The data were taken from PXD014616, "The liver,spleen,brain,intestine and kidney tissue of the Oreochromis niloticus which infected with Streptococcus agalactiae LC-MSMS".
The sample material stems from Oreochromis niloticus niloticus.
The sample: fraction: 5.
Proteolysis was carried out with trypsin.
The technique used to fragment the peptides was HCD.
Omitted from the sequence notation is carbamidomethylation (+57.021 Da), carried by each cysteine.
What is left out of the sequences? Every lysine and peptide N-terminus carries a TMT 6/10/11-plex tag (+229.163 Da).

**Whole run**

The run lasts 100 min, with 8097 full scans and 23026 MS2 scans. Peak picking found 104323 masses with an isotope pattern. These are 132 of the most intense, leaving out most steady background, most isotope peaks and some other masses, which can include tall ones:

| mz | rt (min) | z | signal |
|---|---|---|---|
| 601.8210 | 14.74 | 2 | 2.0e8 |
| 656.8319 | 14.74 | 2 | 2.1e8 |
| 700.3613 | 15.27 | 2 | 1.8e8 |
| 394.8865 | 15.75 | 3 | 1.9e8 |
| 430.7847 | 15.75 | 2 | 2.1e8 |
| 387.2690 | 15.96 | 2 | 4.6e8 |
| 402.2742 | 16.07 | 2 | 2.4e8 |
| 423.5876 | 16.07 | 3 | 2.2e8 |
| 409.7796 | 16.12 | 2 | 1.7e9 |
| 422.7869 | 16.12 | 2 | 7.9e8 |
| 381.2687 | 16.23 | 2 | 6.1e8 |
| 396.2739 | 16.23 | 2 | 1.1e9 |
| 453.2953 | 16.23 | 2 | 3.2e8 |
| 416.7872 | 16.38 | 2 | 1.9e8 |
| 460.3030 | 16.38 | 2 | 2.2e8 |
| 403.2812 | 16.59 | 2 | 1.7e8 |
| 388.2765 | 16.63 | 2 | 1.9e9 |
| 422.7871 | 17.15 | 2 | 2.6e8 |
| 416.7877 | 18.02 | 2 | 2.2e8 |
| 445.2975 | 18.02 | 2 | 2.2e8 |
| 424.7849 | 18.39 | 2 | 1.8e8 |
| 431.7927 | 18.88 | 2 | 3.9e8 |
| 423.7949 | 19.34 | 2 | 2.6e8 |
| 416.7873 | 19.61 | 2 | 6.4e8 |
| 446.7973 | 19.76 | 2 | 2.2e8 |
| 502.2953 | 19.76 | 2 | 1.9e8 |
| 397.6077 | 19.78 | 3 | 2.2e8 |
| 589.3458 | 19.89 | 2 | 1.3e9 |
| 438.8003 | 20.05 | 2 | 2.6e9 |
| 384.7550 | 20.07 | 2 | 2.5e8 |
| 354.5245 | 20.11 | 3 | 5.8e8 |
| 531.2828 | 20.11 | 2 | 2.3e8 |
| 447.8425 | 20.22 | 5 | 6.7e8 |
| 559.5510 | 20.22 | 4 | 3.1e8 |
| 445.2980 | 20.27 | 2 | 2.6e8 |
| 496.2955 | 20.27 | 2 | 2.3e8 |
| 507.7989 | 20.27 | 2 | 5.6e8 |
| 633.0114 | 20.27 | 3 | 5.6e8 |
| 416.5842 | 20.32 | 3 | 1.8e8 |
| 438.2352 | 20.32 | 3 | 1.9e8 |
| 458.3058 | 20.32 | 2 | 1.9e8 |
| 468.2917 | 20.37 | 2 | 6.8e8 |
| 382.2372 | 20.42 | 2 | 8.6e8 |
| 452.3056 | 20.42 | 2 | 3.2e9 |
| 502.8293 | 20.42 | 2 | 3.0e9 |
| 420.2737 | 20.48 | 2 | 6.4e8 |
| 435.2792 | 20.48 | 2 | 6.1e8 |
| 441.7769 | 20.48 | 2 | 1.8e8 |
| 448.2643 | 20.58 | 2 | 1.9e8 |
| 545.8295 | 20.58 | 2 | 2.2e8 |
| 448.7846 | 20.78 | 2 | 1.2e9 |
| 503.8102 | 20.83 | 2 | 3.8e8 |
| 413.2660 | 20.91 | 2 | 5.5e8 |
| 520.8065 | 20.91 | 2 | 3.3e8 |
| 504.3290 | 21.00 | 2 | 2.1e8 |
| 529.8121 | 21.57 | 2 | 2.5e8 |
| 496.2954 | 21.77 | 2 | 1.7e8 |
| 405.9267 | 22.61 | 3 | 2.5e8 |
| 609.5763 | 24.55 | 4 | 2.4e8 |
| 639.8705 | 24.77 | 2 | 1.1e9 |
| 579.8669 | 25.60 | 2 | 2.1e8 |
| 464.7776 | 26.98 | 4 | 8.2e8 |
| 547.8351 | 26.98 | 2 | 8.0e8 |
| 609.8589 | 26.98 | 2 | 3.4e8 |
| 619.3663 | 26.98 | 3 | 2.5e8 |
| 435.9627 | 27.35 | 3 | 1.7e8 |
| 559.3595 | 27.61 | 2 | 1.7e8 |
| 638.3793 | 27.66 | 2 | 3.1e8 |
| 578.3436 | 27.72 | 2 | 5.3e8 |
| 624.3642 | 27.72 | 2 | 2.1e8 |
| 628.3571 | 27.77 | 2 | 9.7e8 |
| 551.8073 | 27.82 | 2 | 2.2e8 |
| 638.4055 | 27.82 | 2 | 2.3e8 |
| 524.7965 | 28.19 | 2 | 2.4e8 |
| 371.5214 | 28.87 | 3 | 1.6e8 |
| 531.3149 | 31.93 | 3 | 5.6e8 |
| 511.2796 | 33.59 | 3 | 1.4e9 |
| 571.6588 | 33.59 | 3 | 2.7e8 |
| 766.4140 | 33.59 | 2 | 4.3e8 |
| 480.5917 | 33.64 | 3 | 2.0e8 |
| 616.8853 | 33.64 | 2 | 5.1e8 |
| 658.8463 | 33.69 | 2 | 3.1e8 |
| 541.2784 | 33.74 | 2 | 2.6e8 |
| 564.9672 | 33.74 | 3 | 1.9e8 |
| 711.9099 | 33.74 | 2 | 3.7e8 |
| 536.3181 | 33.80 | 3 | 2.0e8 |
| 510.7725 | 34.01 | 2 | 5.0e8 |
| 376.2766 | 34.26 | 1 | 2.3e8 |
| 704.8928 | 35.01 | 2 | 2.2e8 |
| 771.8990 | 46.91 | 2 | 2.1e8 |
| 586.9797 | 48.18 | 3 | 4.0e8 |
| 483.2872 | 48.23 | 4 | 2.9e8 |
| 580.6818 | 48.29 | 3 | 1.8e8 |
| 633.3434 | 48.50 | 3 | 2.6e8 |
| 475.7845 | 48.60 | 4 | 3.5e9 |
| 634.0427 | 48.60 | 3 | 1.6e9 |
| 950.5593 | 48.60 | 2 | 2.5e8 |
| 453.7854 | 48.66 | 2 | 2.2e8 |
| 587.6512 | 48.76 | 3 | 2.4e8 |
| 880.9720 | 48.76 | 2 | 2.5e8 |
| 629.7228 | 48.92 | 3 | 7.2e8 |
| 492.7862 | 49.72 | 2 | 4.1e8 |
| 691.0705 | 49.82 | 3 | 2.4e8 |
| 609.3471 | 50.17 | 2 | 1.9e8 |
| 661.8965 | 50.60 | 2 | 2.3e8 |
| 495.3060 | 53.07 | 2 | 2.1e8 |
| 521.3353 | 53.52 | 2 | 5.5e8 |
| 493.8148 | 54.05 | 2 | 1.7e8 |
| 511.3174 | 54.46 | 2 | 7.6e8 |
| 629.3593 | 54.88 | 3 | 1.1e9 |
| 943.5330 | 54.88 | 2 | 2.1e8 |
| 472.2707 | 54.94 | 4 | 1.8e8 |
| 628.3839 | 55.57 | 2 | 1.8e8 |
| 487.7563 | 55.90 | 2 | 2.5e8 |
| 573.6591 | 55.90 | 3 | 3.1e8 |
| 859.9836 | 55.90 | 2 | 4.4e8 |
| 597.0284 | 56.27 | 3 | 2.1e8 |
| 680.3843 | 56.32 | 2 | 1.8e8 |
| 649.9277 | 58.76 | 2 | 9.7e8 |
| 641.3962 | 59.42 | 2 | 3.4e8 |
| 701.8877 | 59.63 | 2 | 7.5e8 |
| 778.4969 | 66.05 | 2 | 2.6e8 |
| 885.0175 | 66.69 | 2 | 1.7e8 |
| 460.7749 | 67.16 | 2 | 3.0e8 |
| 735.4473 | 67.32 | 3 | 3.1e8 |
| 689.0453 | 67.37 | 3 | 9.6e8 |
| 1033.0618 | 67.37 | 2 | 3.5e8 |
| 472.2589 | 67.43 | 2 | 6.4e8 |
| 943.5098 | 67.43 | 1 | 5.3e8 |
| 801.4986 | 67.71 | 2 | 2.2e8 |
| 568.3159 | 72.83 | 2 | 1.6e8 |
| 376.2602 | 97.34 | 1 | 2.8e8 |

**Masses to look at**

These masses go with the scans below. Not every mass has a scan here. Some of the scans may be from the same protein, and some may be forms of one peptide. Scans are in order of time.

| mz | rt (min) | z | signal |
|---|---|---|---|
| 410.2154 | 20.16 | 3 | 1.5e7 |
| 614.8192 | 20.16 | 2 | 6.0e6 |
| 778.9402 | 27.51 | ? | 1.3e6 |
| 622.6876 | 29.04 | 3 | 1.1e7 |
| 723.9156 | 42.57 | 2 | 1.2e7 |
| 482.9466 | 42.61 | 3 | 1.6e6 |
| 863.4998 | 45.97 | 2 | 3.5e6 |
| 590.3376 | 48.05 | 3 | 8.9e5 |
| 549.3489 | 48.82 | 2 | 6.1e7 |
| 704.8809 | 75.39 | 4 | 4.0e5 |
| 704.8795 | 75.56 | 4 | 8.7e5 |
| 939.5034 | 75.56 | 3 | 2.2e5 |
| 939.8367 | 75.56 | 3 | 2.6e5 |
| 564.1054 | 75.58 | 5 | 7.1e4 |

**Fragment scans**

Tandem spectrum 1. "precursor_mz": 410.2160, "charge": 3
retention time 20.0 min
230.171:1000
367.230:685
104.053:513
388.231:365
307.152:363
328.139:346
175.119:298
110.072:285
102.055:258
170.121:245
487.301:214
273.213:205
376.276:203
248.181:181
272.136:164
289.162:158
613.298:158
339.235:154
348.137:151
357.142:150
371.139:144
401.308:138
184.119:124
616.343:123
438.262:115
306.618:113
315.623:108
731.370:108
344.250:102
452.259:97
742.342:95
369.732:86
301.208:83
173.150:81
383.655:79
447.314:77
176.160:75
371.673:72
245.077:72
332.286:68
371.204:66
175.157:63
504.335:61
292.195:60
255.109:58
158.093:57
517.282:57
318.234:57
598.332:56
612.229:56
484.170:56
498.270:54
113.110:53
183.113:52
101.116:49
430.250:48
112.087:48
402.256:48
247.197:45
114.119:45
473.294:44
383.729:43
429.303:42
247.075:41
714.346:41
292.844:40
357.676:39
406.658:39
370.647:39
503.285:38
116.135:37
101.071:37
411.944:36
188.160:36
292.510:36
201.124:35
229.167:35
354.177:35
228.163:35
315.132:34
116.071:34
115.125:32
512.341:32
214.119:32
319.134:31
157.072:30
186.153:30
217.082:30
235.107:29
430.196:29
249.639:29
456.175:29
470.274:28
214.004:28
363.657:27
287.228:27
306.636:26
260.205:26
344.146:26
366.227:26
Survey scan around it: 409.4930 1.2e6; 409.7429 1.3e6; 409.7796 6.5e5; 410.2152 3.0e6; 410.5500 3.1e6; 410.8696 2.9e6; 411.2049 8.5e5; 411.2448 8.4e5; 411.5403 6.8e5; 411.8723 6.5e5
Interpretation: HMDEVVNR (almost certain)
From: Dolichyl-diphosphooligosaccharide--protein glycosyltransferase subunit 1 (RPN1, A0A669DJP6)
Ions assigned: y1 (175.119); y2 (289.162); y3 (388.231); y4 (487.301); y5 (616.343); y6 (731.370); b1 (367.230); b1++ (184.119); b2 (498.270); b2++ (249.639); b3 (613.298); b3++ (307.152); b4 (742.342); b4++ (371.673); y1-NH3 (158.093); y2-NH3 (272.136); y3-NH3 (371.204); y5-H2O (598.332); y6-NH3 (714.346); y6-NH3++ (357.676); a1 (339.235); a2 (470.274); int VN (214.119); int DE-CO (217.082); int DE (245.077); int MD (247.075); int DEV (344.146); immonium E (102.055); immonium M (104.053); immonium H (110.072); immonium R-NH3 (112.087); cleaved tag (230.171)

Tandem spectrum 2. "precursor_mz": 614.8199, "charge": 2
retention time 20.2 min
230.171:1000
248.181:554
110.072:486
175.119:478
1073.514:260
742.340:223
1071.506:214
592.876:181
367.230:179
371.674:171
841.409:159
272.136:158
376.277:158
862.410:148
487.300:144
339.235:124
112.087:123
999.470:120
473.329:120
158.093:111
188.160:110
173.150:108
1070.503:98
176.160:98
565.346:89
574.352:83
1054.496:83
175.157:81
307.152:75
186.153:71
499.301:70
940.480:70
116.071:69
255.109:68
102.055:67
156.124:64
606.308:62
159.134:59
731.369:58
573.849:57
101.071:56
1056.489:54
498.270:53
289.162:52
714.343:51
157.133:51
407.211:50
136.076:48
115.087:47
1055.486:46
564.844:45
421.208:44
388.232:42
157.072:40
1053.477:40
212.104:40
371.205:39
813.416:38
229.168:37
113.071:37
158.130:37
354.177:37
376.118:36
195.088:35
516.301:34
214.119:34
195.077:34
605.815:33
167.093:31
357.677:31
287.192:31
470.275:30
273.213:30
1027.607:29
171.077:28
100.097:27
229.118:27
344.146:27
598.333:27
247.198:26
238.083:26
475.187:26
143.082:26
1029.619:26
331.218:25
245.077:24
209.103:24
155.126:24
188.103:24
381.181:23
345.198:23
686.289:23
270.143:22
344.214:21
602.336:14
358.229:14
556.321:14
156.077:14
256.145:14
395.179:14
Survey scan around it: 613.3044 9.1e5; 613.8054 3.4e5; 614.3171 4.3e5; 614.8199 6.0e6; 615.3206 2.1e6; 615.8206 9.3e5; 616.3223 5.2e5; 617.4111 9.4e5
Same neutral mass as scan 1, at another charge and at about the same time. The peaks in common include that scan's b2, b4, b4++, y1, y2, y3, y4 and y6.
Interpretation: HMDEVVNR (almost certain)
From: Dolichyl-diphosphooligosaccharide--protein glycosyltransferase subunit 1 (RPN1, A0A669DJP6)
Ions assigned: y1 (175.119); y2 (289.162); y3 (388.232); y4 (487.300); y6 (731.369); y7 (862.410); b1 (367.230); b2 (498.270); b4 (742.340); b4++ (371.674); b5 (841.409); b5++ (421.208); b6 (940.480); y1-NH3 (158.093); y2-NH3 (272.136); y3-NH3 (371.205); y5-H2O (598.333); y6-NH3 (714.343); y6-NH3++ (357.677); a1 (339.235); a2 (470.275); a5 (813.416); precursor-H2O++ (605.815); precursor-NH3++ (606.308); int DEV (344.146); int MDE (376.118); int MDEV (475.187); immonium E (102.055); immonium H (110.072); immonium R-NH3 (112.087); cleaved tag (230.171)

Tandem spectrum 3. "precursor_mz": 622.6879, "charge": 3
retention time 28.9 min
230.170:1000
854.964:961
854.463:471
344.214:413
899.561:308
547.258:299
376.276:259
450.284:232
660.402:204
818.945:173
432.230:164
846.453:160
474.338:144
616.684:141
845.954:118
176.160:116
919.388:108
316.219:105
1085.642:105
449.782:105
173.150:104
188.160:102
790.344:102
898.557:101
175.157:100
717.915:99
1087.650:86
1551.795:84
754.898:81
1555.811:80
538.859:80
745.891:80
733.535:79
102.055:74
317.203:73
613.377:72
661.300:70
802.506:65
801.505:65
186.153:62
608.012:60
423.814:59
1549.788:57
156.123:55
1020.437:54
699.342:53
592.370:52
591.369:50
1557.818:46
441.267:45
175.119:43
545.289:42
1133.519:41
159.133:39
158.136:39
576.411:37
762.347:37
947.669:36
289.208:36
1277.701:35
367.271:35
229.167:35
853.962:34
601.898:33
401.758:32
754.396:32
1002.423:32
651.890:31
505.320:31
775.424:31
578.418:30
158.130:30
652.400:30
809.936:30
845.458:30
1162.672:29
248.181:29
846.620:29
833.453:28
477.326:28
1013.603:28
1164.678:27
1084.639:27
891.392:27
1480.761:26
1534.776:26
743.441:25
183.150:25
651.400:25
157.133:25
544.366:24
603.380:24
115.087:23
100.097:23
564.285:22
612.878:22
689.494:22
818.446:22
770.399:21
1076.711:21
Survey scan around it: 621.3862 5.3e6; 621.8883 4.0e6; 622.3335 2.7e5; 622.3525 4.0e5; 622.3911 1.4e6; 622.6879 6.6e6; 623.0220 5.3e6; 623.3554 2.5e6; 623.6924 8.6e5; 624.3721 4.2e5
Interpretation: SDDNEETIKK (almost certain)
From: Adenylate kinase isoenzyme 1 (AK1, I3KCM4)
Ions assigned: y1 (376.276); y2 (733.535); y2++ (367.271); y3 (846.620); y3++ (423.814); y4 (947.669); y4++ (474.338); y5 (1076.711); y5++ (538.859); y6++ (603.380); y7++ (660.402); y8++ (717.915); y9++ (775.424); b1 (317.203); b2 (432.230); b3 (547.258); b4 (661.300); b5 (790.344); b6 (919.388); b7 (1020.437); b8 (1133.519); b9++ (745.891); y7-H2O++ (651.400); y7-NH3++ (651.890); b7-H2O (1002.423); a1 (289.208); a5 (762.347); a6 (891.392); precursor-H2O+++ (616.684); immonium E (102.055); cleaved tag (230.170)

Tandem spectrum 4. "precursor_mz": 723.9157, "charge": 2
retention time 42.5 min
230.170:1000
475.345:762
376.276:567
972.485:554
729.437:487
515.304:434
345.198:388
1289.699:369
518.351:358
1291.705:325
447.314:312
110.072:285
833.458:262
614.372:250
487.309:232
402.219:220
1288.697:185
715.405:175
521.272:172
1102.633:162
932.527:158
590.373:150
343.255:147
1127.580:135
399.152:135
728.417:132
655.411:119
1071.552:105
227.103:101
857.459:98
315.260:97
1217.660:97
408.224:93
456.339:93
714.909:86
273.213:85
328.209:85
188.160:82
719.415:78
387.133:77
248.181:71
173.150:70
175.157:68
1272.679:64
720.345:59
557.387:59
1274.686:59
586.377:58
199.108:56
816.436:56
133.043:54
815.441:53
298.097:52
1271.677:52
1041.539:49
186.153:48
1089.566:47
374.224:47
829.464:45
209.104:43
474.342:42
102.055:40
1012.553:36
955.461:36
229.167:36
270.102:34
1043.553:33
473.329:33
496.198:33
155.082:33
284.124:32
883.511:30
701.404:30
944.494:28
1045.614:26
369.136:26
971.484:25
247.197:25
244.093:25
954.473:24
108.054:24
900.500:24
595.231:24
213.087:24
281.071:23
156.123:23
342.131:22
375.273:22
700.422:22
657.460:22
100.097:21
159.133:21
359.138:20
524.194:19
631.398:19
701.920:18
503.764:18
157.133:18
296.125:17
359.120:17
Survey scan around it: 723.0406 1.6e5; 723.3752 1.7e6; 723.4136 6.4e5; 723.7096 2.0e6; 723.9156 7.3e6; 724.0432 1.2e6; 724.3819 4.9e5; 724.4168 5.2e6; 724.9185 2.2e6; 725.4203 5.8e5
Interpretation: DGLVNEDVK (almost certain)
From: Dolichyl-diphosphooligosaccharide--protein glycosyltransferase subunit 1 (RPN1, A0A669DJP6)
Ions assigned: y1 (376.276); y2 (475.345); y3 (590.373); y4 (719.415); y5 (833.458); y6 (932.527); y7 (1045.614); y8 (1102.633); b1 (345.198); b2 (402.219); b3 (515.304); b4 (614.372); b5 (728.417); b6 (857.459); b7 (972.485); b8 (1071.552); y4-H2O (701.404); y5-H2O (815.441); y5-NH3 (816.436); y5-H2O++ (408.224); b7-H2O (954.473); b7-NH3 (955.461); a2 (374.224); a3 (487.309); a4 (586.377); a5 (700.422); a6 (829.464); a7 (944.494); a8 (1043.553); precursor-H2O++ (714.909); precursor-NH3++ (715.405); int NE (244.093); int NED (359.120); immonium E (102.055); cleaved tag (230.170)

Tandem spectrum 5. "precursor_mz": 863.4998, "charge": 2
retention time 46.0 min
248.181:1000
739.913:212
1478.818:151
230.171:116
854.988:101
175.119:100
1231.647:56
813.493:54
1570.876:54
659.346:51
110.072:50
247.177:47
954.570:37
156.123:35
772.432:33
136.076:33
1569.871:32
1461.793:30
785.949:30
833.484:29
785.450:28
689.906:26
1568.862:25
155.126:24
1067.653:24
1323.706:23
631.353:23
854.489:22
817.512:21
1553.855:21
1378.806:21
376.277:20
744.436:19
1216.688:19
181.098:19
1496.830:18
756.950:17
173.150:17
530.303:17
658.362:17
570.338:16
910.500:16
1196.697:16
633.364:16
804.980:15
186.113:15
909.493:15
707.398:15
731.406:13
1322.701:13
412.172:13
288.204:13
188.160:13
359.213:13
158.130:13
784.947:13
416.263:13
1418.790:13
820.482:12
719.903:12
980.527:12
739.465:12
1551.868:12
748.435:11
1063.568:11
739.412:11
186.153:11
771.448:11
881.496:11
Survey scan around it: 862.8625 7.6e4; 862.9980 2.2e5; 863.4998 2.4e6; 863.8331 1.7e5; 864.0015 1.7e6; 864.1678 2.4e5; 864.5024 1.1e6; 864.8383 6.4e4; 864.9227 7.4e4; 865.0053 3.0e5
Interpretation: no confident match

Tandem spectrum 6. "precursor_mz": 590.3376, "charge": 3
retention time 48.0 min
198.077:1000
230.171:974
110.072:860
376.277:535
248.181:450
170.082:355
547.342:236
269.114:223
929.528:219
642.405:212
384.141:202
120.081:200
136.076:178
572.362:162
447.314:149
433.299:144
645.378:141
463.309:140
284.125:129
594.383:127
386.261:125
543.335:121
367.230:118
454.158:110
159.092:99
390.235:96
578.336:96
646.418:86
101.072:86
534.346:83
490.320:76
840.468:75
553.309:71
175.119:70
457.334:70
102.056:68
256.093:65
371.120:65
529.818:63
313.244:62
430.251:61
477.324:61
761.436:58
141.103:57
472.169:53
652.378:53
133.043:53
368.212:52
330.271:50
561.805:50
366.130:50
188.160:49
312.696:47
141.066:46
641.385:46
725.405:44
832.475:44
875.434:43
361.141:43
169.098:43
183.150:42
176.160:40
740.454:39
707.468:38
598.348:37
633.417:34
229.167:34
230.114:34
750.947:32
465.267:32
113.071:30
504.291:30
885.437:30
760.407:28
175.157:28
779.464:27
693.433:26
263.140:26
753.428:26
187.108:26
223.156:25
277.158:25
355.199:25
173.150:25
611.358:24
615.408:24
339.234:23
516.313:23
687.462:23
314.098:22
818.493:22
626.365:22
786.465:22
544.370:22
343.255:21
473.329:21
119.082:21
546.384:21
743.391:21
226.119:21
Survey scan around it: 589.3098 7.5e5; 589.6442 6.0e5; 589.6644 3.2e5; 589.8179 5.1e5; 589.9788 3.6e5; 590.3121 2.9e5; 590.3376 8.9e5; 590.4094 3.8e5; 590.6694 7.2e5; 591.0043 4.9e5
Interpretation: unidentified

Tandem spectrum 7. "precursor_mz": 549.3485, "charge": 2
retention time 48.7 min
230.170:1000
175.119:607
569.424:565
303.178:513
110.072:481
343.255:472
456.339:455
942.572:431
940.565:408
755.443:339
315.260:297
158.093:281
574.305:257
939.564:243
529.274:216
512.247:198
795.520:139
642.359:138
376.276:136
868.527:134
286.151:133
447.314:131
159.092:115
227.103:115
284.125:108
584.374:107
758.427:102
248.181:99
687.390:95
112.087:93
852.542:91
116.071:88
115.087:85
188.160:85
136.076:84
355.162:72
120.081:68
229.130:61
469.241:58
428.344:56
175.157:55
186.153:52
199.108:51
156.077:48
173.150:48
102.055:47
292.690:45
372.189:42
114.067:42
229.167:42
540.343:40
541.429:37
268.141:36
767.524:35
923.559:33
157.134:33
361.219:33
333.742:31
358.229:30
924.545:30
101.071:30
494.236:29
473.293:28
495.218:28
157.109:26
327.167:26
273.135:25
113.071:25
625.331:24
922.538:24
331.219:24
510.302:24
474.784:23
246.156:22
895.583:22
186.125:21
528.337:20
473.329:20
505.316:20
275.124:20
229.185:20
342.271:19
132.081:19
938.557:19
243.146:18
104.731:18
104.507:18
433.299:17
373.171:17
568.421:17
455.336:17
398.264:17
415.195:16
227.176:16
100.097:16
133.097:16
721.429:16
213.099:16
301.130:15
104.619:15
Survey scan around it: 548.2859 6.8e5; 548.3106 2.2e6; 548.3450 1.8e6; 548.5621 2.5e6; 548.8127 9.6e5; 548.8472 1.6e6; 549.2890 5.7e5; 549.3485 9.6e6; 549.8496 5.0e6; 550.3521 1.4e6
Interpretation: IILPEGAR (almost certain)
From: Dolichyl-diphosphooligosaccharide--protein glycosyltransferase subunit 1 (RPN1, A0A669DJP6)
Ions assigned: y1 (175.119); y2 (246.156); y3 (303.178); y5 (529.274); y6 (642.359); y7 (755.443); b1 (343.255); b2 (456.339); b3 (569.424); b5 (795.520); b6 (852.542); y1-H2O (157.109); y1-NH3 (158.093); y2-NH3 (229.130); y3-NH3 (286.151); y4-NH3 (415.195); y5-NH3 (512.247); y6-NH3 (625.331); a1 (315.260); a2 (428.344); a3 (541.429); a5 (767.524); precursor-H2O++ (540.343); int PE-CO (199.108); int PE (227.103); int IL (227.176); int PEG (284.125); int PEGA (355.162); immonium E (102.055); immonium R-NH3 (112.087); cleaved tag (230.170)

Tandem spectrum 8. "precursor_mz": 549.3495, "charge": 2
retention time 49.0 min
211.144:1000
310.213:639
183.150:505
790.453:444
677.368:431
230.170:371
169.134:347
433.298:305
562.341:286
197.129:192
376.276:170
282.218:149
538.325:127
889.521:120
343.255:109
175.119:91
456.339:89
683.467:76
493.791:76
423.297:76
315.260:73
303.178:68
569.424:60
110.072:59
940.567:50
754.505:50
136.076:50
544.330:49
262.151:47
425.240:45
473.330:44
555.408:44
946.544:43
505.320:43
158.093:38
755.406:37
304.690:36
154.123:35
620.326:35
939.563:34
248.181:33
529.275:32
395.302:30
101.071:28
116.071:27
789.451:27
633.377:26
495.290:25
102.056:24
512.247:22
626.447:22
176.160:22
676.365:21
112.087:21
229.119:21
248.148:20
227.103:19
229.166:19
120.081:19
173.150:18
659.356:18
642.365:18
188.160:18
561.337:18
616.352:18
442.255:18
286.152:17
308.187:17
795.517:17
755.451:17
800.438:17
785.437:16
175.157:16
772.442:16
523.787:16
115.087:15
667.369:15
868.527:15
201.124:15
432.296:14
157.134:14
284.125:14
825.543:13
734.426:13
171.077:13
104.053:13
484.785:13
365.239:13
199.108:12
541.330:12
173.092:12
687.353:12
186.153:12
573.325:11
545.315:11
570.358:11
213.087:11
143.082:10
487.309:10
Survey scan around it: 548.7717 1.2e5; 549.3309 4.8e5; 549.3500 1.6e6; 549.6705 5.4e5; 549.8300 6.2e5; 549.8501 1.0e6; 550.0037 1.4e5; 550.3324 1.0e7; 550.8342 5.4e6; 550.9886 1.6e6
The same precursor as scan 7 and at about the same time. Shared peaks include scan 7's b1, b2, b3, b5, y1, y3 and y5.
Interpretation: IILPEGAR (highly likely)
From: Dolichyl-diphosphooligosaccharide--protein glycosyltransferase subunit 1 (RPN1, A0A669DJP6)
Ions assigned: y1 (175.119); y3 (303.178); y5 (529.275); b1 (343.255); b2 (456.339); b3 (569.424); b5 (795.517); y1-NH3 (158.093); y3-NH3 (286.152); y5-NH3 (512.247); a1 (315.260); immonium E (102.056); immonium R-NH3 (112.087); cleaved tag (230.170)

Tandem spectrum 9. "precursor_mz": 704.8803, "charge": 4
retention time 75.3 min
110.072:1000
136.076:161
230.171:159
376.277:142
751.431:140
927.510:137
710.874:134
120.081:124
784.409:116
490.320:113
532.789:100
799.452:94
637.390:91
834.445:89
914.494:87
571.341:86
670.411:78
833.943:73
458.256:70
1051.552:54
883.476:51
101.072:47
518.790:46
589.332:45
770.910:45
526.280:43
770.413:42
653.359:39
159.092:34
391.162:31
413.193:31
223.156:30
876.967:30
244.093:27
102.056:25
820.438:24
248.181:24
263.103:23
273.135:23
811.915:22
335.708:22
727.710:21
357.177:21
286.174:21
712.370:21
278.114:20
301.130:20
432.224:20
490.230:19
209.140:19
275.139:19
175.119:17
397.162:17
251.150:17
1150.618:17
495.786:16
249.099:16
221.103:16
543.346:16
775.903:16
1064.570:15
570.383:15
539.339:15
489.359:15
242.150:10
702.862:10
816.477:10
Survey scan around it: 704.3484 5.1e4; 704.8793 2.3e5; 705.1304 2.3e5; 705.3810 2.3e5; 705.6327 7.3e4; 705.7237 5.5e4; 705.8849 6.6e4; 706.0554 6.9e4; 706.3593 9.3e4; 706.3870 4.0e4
Interpretation: NNLVEQHIQDFVVHYNFNK (almost certain)
From: Dolichyl-diphosphooligosaccharide--protein glycosyltransferase subunit 1 (RPN1, A0A669DJP6)
Ions assigned: y1 (376.277); y2 (490.320); y3 (637.390); y4 (751.431); y5 (914.494); y6 (1051.552); y6++ (526.280); y7 (1150.618); y12++ (876.967); b2 (458.256); b3 (571.341); b4 (670.411); b5 (799.452); b6 (927.510); b7 (1064.570); b7++ (532.789); b8++ (589.332); b9++ (653.359); b10++ (710.874); b11++ (784.409); b12++ (833.943); b13++ (883.476); y11-NH3++ (811.915); a3 (543.346); int HI-CO (223.156); int IQ (242.150); int QD (244.093); int HI (251.150); int DF (263.103); int HY-CO (273.135); int YN (278.114); int HY (301.130); int VEQ (357.177); int QDF (391.162); int QDFV (490.230); immonium Q (101.072); immonium E (102.056); immonium H (110.072); immonium F (120.081); immonium Y (136.076); cleaved tag (230.171); b12++ isotope (834.445)

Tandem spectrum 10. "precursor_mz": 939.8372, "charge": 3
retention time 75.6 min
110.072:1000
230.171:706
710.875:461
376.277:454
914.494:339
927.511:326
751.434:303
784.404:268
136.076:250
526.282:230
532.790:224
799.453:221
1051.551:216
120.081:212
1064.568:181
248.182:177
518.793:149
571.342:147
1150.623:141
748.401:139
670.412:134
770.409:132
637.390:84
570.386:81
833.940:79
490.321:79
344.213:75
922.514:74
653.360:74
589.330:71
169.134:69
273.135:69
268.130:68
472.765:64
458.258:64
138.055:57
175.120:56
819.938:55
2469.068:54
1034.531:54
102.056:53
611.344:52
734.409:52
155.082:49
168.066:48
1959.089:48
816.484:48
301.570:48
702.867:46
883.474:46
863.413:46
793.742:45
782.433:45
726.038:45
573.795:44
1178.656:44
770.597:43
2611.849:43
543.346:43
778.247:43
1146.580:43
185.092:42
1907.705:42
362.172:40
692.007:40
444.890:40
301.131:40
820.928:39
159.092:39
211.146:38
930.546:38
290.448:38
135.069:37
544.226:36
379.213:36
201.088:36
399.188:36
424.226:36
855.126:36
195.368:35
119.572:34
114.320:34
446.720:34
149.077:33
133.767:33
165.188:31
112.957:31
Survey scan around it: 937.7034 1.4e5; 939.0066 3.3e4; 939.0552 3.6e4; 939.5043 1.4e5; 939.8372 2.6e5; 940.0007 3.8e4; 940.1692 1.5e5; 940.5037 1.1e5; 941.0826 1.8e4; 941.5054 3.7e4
Interpretation: NNLVEQHIQDFVVHYNFNK via the M+1 peak (almost certain)
From: Dolichyl-diphosphooligosaccharide--protein glycosyltransferase subunit 1 (RPN1, A0A669DJP6)
Ions assigned: y1 (376.277); y2 (490.321); y3 (637.390); y4 (751.434); y5 (914.494); y6 (1051.551); y6++ (526.282); y7 (1150.623); b1 (344.213); b2 (458.258); b3 (571.342); b4 (670.412); b5 (799.453); b6 (927.511); b7 (1064.568); b7++ (532.790); b8++ (589.330); b9++ (653.360); b10++ (710.875); b11++ (784.404); b12++ (833.940); b13++ (883.474); y4-NH3 (734.409); y6-NH3 (1034.531); b5-NH3 (782.433); a3 (543.346); int HY-CO (273.135); int HY (301.131); int DFV (362.172); int QHI (379.213); immonium E (102.056); immonium H (110.072); immonium F (120.081); immonium Y (136.076); cleaved tag (230.171)

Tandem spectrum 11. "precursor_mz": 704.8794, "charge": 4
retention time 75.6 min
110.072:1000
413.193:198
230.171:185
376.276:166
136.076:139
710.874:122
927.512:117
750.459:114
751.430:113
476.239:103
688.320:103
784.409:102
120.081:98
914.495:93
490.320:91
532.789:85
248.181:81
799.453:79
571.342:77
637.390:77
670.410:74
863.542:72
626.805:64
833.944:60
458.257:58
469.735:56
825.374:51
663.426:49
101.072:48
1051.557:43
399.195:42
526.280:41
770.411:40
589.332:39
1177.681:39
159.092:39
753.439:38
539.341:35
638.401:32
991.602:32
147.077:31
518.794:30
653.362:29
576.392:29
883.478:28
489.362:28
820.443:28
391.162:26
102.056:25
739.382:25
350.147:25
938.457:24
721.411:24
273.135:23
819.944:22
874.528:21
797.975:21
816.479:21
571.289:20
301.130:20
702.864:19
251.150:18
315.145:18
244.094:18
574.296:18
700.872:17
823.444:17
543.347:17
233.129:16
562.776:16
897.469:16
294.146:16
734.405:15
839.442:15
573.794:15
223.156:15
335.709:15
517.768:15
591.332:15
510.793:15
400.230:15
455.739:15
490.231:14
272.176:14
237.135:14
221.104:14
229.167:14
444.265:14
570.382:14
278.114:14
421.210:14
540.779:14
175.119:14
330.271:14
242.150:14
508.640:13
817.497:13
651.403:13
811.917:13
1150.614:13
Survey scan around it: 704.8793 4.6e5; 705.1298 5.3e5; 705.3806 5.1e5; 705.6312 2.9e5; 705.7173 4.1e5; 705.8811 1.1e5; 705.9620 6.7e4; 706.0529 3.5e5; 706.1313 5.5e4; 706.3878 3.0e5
The same precursor as scan 9 and at about the same time. The peaks in common include scan 9's y1, y2, y3, y4, y5, y6, y6++ and y7.
Interpretation: NNLVEQHIQDFVVHYNFNK (almost certain)
From: Dolichyl-diphosphooligosaccharide--protein glycosyltransferase subunit 1 (RPN1, A0A669DJP6)
Ions assigned: y1 (376.276); y2 (490.320); y3 (637.390); y4 (751.430); y5 (914.495); y6 (1051.557); y6++ (526.280); y7 (1150.614); b2 (458.257); b3 (571.342); b4 (670.410); b5 (799.453); b6 (927.512); b7++ (532.789); b8++ (589.332); b9++ (653.362); b10++ (710.874); b11++ (784.409); b12++ (833.944); b13++ (883.478); y4-NH3 (734.405); y5-NH3 (897.469); y6-NH3++ (517.768); y11-NH3++ (811.917); a3 (543.347); int HI-CO (223.156); int VH (237.135); int IQ (242.150); int QD (244.094); int HI (251.150); int HY-CO (273.135); int YN (278.114); int HY (301.130); int QDF (391.162); int QDFV (490.231); immonium Q (101.072); immonium E (102.056); immonium H (110.072); immonium F (120.081); immonium Y (136.076); cleaved tag (230.171)

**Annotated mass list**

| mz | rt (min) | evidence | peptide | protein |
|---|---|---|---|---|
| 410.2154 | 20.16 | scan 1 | HMDEVVNR | RPN1 |
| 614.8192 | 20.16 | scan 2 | HMDEVVNR | RPN1 |
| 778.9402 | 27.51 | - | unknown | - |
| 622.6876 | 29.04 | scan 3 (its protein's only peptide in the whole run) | SDDNEETIKK | AK1 (rests on one peptide) |
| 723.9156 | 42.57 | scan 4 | DGLVNEDVK | RPN1 |
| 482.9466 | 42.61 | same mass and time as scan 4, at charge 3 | DGLVNEDVK | RPN1 |
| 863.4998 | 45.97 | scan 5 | unknown | - |
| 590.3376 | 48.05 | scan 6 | unknown | - |
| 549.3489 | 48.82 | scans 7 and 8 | IILPEGAR | RPN1 |
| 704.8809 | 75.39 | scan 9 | NNLVEQHIQDFVVHYNFNK | RPN1 |
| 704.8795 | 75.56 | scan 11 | NNLVEQHIQDFVVHYNFNK | RPN1 |
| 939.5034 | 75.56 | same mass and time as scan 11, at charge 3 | NNLVEQHIQDFVVHYNFNK | RPN1 |
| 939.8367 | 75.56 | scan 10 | NNLVEQHIQDFVVHYNFNK via the M+1 peak | RPN1 |
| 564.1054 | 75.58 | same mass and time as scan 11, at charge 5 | NNLVEQHIQDFVVHYNFNK | RPN1 |

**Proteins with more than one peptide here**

- Scans 1, 2, 4, 7, 8, 9, 10 and 11: 4 peptides of Dolichyl-diphosphooligosaccharide--protein glycosyltransferase subunit 1 (RPN1, A0A669DJP6). These scans cover residues 25-33, 365-372, 407-425 and 488-495 of its 600 residues.